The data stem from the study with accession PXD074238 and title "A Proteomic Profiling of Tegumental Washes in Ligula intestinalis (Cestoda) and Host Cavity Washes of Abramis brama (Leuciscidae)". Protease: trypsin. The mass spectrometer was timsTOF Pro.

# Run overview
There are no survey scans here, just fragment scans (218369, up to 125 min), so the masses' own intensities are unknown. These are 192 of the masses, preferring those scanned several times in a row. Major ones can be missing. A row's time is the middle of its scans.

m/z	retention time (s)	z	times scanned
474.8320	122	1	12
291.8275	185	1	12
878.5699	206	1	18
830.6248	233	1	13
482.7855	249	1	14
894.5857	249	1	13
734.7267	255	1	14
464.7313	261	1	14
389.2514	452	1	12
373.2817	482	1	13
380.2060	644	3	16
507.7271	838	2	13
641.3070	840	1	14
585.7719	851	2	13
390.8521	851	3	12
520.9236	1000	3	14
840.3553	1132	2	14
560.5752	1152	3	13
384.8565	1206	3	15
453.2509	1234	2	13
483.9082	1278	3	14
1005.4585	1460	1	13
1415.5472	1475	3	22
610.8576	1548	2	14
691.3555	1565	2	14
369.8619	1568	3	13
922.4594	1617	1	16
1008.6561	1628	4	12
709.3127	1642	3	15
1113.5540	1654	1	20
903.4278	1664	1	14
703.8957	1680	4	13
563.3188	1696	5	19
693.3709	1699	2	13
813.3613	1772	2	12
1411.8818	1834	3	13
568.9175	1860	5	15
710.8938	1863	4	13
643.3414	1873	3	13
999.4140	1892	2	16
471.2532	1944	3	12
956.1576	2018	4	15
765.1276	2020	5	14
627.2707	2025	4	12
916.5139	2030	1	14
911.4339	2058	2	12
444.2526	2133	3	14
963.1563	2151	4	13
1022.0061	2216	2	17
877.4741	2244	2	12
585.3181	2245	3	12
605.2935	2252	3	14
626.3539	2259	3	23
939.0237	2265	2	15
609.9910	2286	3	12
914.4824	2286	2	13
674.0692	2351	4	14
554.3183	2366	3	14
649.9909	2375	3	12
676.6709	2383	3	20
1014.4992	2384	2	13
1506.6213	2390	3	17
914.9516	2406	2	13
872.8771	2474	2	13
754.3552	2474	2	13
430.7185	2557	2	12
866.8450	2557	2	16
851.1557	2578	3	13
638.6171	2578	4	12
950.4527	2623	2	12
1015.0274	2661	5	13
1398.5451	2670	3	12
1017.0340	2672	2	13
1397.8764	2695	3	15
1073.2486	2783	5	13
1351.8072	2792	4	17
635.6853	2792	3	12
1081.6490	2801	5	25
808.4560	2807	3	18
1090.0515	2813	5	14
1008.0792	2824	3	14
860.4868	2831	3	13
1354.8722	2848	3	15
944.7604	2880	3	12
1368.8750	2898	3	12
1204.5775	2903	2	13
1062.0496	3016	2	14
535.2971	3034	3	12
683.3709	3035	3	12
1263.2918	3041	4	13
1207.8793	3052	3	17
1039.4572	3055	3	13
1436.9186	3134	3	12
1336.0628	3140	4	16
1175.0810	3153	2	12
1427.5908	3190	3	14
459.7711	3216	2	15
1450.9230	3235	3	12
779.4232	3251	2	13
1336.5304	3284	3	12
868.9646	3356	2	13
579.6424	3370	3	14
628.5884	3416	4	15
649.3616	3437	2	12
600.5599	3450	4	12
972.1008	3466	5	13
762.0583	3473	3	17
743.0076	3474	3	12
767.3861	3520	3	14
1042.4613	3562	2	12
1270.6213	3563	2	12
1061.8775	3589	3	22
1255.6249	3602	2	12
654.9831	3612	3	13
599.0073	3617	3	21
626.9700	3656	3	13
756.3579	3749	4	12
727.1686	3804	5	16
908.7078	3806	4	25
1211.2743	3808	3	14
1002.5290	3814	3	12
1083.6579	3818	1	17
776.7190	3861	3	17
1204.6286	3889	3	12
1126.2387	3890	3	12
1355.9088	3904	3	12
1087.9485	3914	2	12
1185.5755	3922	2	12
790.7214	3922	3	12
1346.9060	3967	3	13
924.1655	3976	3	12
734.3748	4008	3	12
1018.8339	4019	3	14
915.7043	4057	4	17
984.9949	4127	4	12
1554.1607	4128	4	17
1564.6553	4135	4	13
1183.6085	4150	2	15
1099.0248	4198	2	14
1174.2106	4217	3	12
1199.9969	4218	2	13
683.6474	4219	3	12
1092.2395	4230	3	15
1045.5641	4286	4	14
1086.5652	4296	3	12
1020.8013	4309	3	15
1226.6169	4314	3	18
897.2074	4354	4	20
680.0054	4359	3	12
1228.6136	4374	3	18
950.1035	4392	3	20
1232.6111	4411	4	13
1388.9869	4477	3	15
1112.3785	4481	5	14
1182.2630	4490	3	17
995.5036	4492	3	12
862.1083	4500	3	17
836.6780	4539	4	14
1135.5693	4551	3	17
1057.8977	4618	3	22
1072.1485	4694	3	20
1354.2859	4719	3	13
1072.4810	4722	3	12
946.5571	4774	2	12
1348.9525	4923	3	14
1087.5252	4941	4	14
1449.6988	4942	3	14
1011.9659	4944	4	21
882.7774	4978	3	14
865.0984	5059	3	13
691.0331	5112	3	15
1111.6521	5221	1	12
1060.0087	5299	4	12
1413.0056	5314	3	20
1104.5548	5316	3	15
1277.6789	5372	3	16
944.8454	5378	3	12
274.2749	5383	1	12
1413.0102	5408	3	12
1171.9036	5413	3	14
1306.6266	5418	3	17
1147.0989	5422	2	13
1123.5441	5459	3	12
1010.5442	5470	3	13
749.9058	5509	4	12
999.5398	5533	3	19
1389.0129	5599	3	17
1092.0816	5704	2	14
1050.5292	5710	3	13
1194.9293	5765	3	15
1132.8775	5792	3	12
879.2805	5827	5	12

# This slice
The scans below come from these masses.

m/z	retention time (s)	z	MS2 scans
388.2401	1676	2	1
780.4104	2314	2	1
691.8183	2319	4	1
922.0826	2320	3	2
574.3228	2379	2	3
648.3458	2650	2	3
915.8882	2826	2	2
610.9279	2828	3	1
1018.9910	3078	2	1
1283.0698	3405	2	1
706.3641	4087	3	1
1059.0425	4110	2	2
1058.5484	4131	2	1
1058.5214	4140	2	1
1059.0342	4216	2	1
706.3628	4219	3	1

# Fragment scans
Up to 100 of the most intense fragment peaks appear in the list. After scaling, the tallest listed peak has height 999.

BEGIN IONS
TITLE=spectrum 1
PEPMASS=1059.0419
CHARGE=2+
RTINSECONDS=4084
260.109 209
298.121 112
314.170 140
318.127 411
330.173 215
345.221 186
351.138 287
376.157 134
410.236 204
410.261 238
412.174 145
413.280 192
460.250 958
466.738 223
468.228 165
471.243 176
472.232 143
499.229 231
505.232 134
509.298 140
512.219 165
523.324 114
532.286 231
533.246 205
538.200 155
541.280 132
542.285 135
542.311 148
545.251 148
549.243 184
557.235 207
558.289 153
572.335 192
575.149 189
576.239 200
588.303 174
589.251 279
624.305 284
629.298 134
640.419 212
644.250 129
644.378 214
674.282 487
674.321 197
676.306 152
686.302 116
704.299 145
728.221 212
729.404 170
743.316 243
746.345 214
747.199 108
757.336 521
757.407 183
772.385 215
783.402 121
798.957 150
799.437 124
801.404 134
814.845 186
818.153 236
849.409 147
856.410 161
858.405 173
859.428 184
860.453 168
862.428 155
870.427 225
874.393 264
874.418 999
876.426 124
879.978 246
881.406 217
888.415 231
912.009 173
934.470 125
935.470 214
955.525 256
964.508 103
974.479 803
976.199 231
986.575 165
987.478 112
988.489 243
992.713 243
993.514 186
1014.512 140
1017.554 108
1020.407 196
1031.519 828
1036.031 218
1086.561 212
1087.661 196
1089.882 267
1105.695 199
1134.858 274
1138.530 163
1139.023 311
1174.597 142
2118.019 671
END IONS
Putative peptide: VAGMWESLLVGDNTALN(+0.98)GIR [0.55]
Explained peaks:
ion	m/z
y3	345.221
y4	460.250
b5	545.251
y6	644.378
b7-H2O	743.316
b8-H2O	856.410
b8	874.418
y9	974.479
b9	987.478
y10	1031.519
b10	1086.561

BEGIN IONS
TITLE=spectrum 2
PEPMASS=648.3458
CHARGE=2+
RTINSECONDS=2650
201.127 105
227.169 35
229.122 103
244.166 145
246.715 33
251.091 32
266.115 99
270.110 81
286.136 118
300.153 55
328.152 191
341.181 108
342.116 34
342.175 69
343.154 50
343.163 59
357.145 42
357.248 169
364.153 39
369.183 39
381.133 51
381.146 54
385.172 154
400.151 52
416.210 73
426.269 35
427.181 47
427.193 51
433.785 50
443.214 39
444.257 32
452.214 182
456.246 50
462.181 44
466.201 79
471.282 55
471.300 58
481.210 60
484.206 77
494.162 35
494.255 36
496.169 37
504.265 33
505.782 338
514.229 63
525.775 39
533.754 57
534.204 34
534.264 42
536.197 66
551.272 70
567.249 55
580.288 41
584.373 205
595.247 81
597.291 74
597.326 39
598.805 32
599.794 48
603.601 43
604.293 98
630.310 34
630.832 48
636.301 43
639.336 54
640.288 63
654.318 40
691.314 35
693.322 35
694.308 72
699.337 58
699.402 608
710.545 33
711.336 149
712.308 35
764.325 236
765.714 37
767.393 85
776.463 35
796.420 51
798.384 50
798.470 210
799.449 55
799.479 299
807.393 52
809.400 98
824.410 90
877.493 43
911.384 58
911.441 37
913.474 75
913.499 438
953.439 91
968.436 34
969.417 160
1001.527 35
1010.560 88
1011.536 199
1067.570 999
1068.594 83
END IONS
Putative peptide: VEGPDVN(+0.98)VQIPK [0.98]
Explained peaks:
ion	m/z
a2	201.127
b2	229.122
y2	244.166
b3	286.136
internal-N(+0.98)VQ	343.163
y3	357.248
internal-PDVN(+0.98)	427.181
internal-N(+0.98)VQI	456.246
y9(2+)	505.782
y10-NH3(2+)	525.775
y5	584.373
b6	597.291
y11(2+)	598.805
prec-H2O(2+)	639.336
b7-H2O	694.308
y6	699.402
b7	712.308
y7	798.470
y8	913.499
y9	1010.560
y10	1067.570

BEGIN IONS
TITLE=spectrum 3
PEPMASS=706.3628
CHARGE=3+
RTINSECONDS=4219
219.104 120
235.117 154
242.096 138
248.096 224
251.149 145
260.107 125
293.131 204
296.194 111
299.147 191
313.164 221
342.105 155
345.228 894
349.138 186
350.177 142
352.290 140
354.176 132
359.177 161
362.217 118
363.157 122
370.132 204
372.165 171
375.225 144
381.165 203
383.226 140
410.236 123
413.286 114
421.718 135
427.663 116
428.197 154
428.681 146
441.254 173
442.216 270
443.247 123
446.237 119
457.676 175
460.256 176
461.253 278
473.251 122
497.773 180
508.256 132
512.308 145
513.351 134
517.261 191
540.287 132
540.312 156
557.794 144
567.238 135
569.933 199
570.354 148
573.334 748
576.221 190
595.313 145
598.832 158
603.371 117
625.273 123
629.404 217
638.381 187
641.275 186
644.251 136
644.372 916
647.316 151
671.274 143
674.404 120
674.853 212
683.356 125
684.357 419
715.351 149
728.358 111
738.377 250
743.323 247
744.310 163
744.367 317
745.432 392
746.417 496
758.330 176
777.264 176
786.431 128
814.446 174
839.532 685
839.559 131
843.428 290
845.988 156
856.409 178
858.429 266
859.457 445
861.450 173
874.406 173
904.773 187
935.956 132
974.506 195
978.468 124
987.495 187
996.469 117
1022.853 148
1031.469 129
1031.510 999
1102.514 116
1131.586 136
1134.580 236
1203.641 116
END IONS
Putative peptide: VAGMWESLLVGDNTALN(+0.98)GIR [0.99]
Explained peaks:
ion	m/z
internal-AGM	260.107
y3	345.228
b4	359.177
y8-NH3(2+)	421.718
internal-ESLL	443.247
y4	460.256
y5	573.334
y6	644.372
b7-H2O	743.323
y7	745.432
b8-H2O	856.409
y8	859.457
b8	874.406
y9	974.506
b9	987.495
y10	1031.510

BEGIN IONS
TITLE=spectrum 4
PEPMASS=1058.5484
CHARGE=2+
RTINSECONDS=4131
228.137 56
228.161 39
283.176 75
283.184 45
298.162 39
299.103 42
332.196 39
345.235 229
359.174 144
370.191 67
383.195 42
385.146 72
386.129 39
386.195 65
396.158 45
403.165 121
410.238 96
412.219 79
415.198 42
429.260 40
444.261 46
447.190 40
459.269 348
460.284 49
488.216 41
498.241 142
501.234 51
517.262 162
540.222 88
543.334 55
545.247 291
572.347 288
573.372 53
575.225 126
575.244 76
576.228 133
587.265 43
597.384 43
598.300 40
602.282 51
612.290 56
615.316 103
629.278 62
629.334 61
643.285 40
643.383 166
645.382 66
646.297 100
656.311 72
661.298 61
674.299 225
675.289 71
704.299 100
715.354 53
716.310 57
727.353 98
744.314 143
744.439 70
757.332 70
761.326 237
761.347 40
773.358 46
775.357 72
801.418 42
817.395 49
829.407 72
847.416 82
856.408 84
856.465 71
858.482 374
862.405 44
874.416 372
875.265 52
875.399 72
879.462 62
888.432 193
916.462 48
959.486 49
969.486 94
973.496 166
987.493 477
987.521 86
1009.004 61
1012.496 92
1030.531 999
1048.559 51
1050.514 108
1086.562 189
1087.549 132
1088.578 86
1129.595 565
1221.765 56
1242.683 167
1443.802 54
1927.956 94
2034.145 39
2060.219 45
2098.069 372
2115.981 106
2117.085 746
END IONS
Against scan 3, this peptide measures about 0.98 Da lighter. The peaks in common include that scan's b4, b8 and b9. Moved by the same mass: that scan's y4 to 459.269, y5 to 572.347, y6 to 643.383, y7 to 744.439, y8 to 858.482.
Putative peptide: VAGMWESLLVGDNTALNGIR [0.99]
Explained peaks:
ion	m/z
b3	228.137
b4	359.174
y4	459.269
a5	517.262
b5	545.247
y5	572.347
y6	643.383
a6	646.297
b6	674.299
y7	744.439
b7	761.326
b8-H2O	856.408
y8	858.482
b8	874.416
y16(2+)	879.462
b9-H2O	969.486
y9	973.496
b9	987.493
y19(2+)	1009.004
y10	1030.531
b10	1086.562
y11	1129.595
y12	1242.683
y18-H2O	1927.956

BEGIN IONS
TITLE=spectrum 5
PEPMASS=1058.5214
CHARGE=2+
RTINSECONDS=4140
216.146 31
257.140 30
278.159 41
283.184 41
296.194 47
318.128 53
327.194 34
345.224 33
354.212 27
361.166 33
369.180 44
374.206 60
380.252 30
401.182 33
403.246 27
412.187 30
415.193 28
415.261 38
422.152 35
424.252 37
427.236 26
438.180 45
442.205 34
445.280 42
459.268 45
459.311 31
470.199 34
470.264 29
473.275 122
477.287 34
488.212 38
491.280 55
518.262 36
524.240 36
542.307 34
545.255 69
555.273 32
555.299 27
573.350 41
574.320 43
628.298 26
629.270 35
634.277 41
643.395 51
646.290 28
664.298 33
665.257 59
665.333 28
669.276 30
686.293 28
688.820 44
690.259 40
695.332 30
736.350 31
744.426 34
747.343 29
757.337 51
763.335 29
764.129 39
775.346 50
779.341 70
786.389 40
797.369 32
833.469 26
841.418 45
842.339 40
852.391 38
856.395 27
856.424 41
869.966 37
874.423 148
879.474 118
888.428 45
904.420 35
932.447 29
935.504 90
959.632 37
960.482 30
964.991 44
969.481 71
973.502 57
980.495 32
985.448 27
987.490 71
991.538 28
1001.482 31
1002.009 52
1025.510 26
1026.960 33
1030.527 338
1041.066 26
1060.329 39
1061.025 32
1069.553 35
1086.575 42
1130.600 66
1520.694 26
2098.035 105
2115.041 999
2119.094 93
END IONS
The same precursor as scan 4 and at about the same time. Shared peaks include scan 4's b9, b10, y4, y6, y7, y9, y10 and y16(2+).
Putative peptide: VAGMWESLLVGDNTALNGIR [0.90]
Explained peaks:
ion	m/z
y3	345.224
y4	459.268
b5	545.255
y6	643.395
y7	744.426
b8-H2O	856.395
b8	874.423
y16(2+)	879.474
y18-NH3(2+)	964.991
b9-H2O	969.481
y9	973.502
b9	987.490
y10	1030.527
b10	1086.575

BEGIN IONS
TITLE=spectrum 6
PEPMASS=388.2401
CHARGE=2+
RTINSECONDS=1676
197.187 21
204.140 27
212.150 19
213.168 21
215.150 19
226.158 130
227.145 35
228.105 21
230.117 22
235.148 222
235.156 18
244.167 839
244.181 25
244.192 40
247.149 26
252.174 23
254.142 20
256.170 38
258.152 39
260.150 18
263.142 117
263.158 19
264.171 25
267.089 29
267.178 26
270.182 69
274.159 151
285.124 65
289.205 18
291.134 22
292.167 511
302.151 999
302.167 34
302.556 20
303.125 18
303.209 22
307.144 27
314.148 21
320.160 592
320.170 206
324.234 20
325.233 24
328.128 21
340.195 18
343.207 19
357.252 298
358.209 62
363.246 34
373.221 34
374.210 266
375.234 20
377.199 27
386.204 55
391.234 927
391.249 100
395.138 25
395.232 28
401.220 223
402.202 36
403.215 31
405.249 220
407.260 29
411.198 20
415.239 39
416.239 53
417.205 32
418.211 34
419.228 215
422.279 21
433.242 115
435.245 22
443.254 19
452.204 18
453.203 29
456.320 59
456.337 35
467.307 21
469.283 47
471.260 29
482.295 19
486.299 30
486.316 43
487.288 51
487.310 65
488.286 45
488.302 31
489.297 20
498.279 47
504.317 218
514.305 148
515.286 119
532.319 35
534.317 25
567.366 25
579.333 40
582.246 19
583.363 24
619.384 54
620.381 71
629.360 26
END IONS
Putative peptide: no reliable match

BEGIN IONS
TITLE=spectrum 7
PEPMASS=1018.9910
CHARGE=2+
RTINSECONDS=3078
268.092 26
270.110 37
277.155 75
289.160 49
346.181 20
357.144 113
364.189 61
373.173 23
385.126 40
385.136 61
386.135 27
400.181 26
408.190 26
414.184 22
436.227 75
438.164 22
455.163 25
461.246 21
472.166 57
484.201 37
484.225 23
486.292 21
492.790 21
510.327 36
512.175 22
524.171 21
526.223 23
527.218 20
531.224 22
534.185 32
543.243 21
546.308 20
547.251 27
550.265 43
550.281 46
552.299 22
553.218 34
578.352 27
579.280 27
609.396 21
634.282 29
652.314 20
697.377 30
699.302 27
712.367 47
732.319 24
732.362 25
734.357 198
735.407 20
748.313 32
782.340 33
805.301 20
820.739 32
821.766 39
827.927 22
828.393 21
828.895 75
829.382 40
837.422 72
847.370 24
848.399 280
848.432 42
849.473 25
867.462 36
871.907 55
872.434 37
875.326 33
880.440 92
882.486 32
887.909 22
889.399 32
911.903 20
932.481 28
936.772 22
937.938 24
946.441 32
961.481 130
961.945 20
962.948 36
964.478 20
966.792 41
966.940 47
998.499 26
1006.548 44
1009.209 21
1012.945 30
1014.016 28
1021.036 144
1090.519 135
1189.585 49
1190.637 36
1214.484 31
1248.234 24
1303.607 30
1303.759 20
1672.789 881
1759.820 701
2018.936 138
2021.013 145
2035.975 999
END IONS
Putative peptide: no peptide assigned

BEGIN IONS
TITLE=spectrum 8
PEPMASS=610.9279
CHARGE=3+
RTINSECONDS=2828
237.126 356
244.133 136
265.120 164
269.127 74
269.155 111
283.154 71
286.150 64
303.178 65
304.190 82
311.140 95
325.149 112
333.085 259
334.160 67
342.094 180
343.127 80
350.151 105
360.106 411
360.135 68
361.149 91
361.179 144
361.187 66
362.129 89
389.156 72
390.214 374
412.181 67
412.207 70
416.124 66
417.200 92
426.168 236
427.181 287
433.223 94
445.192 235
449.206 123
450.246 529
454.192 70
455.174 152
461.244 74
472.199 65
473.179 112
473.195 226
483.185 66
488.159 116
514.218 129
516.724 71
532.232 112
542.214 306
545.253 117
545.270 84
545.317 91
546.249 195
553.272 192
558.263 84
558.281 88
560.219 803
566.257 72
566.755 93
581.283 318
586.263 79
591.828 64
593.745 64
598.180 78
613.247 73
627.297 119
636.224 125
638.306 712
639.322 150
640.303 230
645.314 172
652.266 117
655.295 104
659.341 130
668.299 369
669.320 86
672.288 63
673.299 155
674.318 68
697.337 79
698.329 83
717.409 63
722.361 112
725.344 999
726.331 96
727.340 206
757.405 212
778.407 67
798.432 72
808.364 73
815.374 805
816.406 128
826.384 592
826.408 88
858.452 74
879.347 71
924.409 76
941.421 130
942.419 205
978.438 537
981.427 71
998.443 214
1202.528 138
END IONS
Putative peptide: SLEDDIC(+57.02)GDTSGMFQR [0.99]
Explained peaks:
ion	m/z
y2-NH3	286.150
y2	303.178
y5-NH3(2+)	311.140
internal-C(+57.02)GD	333.085
internal-EDD-H2O	342.094
internal-EDD	360.106
a4	417.200
b4-H2O	427.181
y3-NH3	433.223
b4	445.192
y3	450.246
b5-H2O	542.214
b5	560.219
y4	581.283
y5	638.306
b6-H2O	655.295
b6	673.299
y6	725.344
y7-H2O	808.364
y7	826.384
y8	941.421
y9-NH3	981.427
y9	998.443

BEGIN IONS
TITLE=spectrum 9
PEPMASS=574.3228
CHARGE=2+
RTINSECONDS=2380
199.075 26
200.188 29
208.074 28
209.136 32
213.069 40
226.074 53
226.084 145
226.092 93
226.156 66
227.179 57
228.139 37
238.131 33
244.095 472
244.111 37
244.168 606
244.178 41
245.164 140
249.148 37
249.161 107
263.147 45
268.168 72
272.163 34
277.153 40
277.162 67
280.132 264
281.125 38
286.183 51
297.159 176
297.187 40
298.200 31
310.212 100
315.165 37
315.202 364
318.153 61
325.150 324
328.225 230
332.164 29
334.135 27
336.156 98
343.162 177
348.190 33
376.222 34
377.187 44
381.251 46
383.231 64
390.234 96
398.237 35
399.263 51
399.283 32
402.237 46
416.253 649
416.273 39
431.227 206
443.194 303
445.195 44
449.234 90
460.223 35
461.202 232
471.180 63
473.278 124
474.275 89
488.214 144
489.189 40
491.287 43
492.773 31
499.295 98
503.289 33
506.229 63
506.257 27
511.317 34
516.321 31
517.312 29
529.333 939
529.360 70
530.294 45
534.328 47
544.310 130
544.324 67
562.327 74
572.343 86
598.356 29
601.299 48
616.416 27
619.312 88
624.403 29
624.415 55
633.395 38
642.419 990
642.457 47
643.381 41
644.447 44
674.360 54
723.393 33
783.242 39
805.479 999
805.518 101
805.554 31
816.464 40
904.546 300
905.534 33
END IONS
Putative peptide: ENVYLITAPK [0.99]
Explained peaks:
ion	m/z
b2-H2O	226.084
y2-H2O	226.156
b2	244.095
y2	244.168
internal-YL-CO	249.161
internal-YL	277.153
internal-LIT-H2O	310.212
a3	315.165
y3	315.202
b3-H2O	325.150
internal-LIT	328.225
b3	343.162
internal-VYL	376.222
internal-ITAP	383.231
y4-H2O	398.237
internal-LITA	399.263
y4	416.253
b4-H2O	488.214
b4-NH3	489.189
internal-YLIT	491.287
b4	506.229
y5-H2O	511.317
y5	529.333
b5-H2O	601.299
b5	619.312
y6-H2O	624.403
y6	642.419
y7	805.479
y8	904.546

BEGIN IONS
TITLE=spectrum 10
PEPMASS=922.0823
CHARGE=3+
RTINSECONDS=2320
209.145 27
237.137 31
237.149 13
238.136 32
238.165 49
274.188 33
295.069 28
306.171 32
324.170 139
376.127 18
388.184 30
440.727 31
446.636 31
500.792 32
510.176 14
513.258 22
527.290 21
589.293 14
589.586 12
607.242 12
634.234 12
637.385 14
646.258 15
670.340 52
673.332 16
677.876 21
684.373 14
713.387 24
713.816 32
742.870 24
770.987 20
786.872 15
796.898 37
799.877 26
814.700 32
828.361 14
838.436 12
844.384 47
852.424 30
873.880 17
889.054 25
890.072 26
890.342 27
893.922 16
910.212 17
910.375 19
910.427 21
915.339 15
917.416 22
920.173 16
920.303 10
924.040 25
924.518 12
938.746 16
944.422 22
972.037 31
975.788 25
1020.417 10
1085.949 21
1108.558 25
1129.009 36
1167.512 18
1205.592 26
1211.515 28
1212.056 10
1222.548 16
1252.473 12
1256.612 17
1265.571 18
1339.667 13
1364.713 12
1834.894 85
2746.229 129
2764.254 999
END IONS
Putative peptide: VHSPSGALEEC(+57.02)C(+57.02)VTEIDEDKYAVR [0.90]
Explained peaks:
ion	m/z
a2	209.145
b2	237.137
y2	274.188
b3	324.170
y7(2+)	440.727
b13(2+)	713.816
y9	1108.558
b20(2+)	1129.009
b11	1167.512
y21-H2O(2+)	1212.056

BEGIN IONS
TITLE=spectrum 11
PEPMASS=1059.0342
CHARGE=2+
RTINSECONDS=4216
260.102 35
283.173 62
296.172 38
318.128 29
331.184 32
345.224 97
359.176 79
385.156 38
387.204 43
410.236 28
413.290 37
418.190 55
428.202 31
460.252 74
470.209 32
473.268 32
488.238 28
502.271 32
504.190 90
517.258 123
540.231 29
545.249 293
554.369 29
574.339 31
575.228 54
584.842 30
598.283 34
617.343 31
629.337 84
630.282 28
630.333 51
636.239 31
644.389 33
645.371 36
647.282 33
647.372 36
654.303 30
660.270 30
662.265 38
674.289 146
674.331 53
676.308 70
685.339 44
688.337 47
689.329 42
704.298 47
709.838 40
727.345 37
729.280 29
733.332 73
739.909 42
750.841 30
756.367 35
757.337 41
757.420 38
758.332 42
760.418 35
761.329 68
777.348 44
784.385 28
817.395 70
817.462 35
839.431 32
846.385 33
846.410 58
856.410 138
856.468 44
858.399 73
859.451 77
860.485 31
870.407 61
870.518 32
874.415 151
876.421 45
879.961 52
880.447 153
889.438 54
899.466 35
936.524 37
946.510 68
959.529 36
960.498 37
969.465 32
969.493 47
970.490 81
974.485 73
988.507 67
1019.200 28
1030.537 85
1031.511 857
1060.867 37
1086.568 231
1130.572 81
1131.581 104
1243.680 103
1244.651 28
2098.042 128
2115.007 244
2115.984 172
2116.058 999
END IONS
Same neutral mass as scan 3, in a different charge state and at about the same time. Recurring here: scan 3's b4, b8, y3, y4, y8, y9 and y10.
Putative peptide: VAGMWESLLVGDNTALN(+0.98)GIR [0.98]
Explained peaks:
ion	m/z
y3	345.224
b4	359.176
y4	460.252
internal-GMWE	504.190
a5	517.258
b5	545.249
b6	674.289
a7	733.332
b7	761.329
b8-H2O	856.410
y8	859.451
b8	874.415
y16(2+)	879.961
b9-H2O	969.493
y9	974.485
y10	1031.511
b10	1086.568
y11	1130.572
y11 13C	1131.581
y12	1243.680

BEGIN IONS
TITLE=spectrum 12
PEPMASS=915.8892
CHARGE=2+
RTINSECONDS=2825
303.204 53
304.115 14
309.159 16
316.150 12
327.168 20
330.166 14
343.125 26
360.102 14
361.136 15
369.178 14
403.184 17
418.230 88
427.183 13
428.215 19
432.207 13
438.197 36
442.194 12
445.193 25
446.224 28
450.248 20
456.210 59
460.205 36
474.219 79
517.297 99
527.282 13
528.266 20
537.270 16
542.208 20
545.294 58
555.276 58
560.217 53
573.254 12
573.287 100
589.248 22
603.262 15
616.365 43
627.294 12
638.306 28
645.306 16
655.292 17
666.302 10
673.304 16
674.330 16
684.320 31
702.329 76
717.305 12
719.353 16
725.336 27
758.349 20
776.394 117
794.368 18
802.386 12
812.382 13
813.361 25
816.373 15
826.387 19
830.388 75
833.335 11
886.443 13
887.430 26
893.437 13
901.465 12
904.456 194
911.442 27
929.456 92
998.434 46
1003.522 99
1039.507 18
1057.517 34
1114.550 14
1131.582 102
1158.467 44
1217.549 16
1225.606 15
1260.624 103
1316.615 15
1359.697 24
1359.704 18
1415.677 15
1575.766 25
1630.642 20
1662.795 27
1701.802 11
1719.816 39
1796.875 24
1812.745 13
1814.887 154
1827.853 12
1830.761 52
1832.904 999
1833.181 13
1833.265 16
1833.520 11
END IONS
The same neutral mass as scan 8, in a different charge state and at about the same time. The peaks in common include scan 8's b4, b5, b6, y3, y5, y6, y7 and y9.
Putative peptide: SLEDDIC(+57.02)GDTSGMFQR [0.90]
Explained peaks:
ion	m/z
b3	330.166
b4-H2O	427.183
b4	445.193
y3	450.248
b5-H2O	542.208
b5	560.217
y5	638.306
a6	645.306
b6-H2O	655.292
b6	673.304
y6	725.336
y7	826.387
b7	833.335
y9	998.434
y10	1158.467
y14	1630.642
prec	1830.761

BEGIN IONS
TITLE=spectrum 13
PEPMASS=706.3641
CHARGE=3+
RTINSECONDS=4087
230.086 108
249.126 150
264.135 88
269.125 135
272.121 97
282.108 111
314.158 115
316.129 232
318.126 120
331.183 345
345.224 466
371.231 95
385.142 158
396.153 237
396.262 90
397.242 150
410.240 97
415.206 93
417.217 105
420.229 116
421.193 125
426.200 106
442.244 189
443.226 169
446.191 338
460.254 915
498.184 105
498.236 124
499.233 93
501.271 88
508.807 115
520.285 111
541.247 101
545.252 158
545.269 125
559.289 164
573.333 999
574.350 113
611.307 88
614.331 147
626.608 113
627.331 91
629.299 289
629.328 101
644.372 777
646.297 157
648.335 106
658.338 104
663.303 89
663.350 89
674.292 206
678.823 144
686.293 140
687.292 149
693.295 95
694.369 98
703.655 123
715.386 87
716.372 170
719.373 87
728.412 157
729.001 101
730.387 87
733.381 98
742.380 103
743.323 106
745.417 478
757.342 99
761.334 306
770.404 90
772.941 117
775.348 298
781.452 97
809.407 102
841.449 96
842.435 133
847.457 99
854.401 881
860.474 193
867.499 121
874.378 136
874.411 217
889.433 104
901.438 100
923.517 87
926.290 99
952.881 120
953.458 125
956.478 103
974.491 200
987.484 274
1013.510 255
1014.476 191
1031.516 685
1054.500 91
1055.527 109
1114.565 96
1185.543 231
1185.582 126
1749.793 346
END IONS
The same precursor as scan 3, but 2 min earlier. The peaks in common include scan 3's b9, y3, y4, y5, y6, y7, y9 and y10.
Putative peptide: VAGMWESLLVGDNTALN(+0.98)GIR [0.99]
Explained peaks:
ion	m/z
y3	345.224
y4-NH3	443.226
y4	460.254
b5	545.252
y5	573.333
y6	644.372
a6	646.297
b6	674.292
b7-H2O	743.323
y7	745.417
b7	761.334
y8-H2O	841.449
y8-NH3	842.435
b8	874.411
y9-H2O	956.478
y9	974.491
b9	987.484
y10-H2O	1013.510
y10-NH3	1014.476
y10	1031.516

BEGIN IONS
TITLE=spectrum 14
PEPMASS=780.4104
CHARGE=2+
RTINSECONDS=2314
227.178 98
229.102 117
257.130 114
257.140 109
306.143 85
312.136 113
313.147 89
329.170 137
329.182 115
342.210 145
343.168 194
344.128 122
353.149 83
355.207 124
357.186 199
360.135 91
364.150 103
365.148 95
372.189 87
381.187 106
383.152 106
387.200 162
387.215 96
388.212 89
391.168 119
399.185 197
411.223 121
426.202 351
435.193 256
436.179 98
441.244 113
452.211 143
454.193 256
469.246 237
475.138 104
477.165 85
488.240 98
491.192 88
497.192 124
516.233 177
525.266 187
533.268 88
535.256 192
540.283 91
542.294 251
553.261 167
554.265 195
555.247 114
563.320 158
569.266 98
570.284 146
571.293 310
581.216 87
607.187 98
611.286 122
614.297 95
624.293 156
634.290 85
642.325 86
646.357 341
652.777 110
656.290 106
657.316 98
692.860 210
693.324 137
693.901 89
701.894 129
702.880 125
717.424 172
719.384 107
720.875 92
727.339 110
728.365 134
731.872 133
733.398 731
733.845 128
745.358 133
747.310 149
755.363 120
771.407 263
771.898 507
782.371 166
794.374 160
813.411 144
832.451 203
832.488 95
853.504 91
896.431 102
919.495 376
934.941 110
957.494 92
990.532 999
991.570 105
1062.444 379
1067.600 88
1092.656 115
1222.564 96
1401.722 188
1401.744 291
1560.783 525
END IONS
Putative peptide: TGPTNVASVSPMTAVK [0.90]
Explained peaks:
ion	m/z
internal-NVAS	372.189
b5-NH3	454.193
a6	542.294
b6-NH3	553.261
b6	570.284
b7-NH3	624.293
y6	646.357
y14-NH3(2+)	692.860
y15-H2O(2+)	720.875
b8	728.365
y7	733.398
prec-H2O(2+)	771.407
prec-NH3(2+)	771.898
y8	832.451
b10-H2O	896.431
y9	919.495
y10	990.532
y14	1401.744

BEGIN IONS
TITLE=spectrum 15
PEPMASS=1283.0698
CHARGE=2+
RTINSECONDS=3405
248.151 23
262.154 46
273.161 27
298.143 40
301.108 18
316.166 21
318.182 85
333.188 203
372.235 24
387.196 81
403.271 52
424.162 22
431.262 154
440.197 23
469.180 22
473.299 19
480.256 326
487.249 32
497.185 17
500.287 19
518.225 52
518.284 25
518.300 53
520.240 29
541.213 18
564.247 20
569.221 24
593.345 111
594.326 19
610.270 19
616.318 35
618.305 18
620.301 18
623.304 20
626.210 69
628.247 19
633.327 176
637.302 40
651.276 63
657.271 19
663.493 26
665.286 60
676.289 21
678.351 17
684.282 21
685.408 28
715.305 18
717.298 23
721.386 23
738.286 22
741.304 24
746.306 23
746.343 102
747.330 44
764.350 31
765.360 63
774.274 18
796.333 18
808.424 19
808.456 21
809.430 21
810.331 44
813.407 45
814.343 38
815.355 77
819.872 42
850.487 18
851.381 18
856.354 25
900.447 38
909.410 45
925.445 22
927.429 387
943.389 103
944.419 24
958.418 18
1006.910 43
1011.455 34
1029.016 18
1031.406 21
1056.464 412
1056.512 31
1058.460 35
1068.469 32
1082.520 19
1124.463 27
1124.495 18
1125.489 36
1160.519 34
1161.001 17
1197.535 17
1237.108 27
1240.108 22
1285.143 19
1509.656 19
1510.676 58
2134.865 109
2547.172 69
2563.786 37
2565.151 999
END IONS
Putative peptide: FVAISDMYEPTDDGTESQVFASR [0.90]
Explained peaks:
ion	m/z
y2	262.154
y3-NH3	316.166
b3	318.182
y3	333.188
a4	403.271
b4	431.262
y4	480.256
b5-H2O	500.287
b5	518.300
b6	633.327
b7-H2O	746.343
b7	764.350
y15(2+)	819.872
b8-H2O	909.410
b8	927.429
y17-NH3(2+)	958.418
b9	1056.464
y20(2+)	1124.495
y14	1509.656
y19	2134.865
prec	2565.151

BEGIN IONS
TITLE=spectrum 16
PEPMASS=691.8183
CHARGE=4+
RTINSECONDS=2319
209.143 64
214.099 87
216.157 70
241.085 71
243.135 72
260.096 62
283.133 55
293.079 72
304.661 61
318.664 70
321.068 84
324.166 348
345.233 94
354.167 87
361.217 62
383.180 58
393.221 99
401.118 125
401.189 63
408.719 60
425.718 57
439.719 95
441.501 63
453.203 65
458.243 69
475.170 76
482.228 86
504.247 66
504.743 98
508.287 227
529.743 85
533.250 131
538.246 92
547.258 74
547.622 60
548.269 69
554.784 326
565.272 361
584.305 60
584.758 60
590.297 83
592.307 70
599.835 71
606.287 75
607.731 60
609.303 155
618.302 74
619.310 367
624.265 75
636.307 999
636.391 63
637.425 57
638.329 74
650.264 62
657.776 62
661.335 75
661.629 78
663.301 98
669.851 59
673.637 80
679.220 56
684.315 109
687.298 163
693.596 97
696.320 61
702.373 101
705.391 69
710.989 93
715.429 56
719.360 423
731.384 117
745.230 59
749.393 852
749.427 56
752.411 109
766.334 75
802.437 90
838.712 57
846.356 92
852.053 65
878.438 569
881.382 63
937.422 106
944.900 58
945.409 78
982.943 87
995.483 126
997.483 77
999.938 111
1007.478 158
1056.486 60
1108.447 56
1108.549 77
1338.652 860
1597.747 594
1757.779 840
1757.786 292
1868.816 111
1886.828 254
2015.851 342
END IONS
Putative peptide: VHSPSGALEEC(+57.02)C(+57.02)VTEIDEDKYAVR [0.98]
Explained peaks:
ion	m/z
a2	209.143
internal-LE	243.135
b7(2+)	318.664
internal-C(+57.02)C(+57.02)	321.068
b3	324.166
b9(2+)	439.719
b10(2+)	504.247
y4	508.287
y13(3+)	533.250
b6-H2O	547.258
y9(2+)	554.784
b6	565.272
b7-H2O	618.302
y10(2+)	619.310
b7	636.307
y5	636.391
y12(2+)	719.360
b8-H2O	731.384
b8	749.393
b9	878.438
y8	995.483
y16-NH3(2+)	999.938
b10	1007.478
y17-NH3(2+)	1056.486
y9	1108.549
y11	1338.652
y13	1597.747
y14	1757.786
y15-H2O	1868.816
y15	1886.828
y16	2015.851

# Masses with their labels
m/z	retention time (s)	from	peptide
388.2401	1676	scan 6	unlabelled
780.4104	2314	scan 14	TGPTNVASVSPMTAVK
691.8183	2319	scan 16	VHSPSGALEEC(+57.02)C(+57.02)VTEIDEDKYAVR
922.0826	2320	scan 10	VHSPSGALEEC(+57.02)C(+57.02)VTEIDEDKYAVR
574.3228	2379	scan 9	ENVYLITAPK
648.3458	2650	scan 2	VEGPDVN(+0.98)VQIPK
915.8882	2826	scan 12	SLEDDIC(+57.02)GDTSGMFQR
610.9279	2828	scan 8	SLEDDIC(+57.02)GDTSGMFQR
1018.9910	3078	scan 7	unlabelled
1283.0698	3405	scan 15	FVAISDMYEPTDDGTESQVFASR
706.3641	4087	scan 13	VAGMWESLLVGDNTALN(+0.98)GIR
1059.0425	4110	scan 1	VAGMWESLLVGDNTALN(+0.98)GIR (uncertain)
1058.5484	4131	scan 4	VAGMWESLLVGDNTALNGIR
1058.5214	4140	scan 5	VAGMWESLLVGDNTALNGIR
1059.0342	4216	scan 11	VAGMWESLLVGDNTALN(+0.98)GIR
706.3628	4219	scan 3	VAGMWESLLVGDNTALN(+0.98)GIR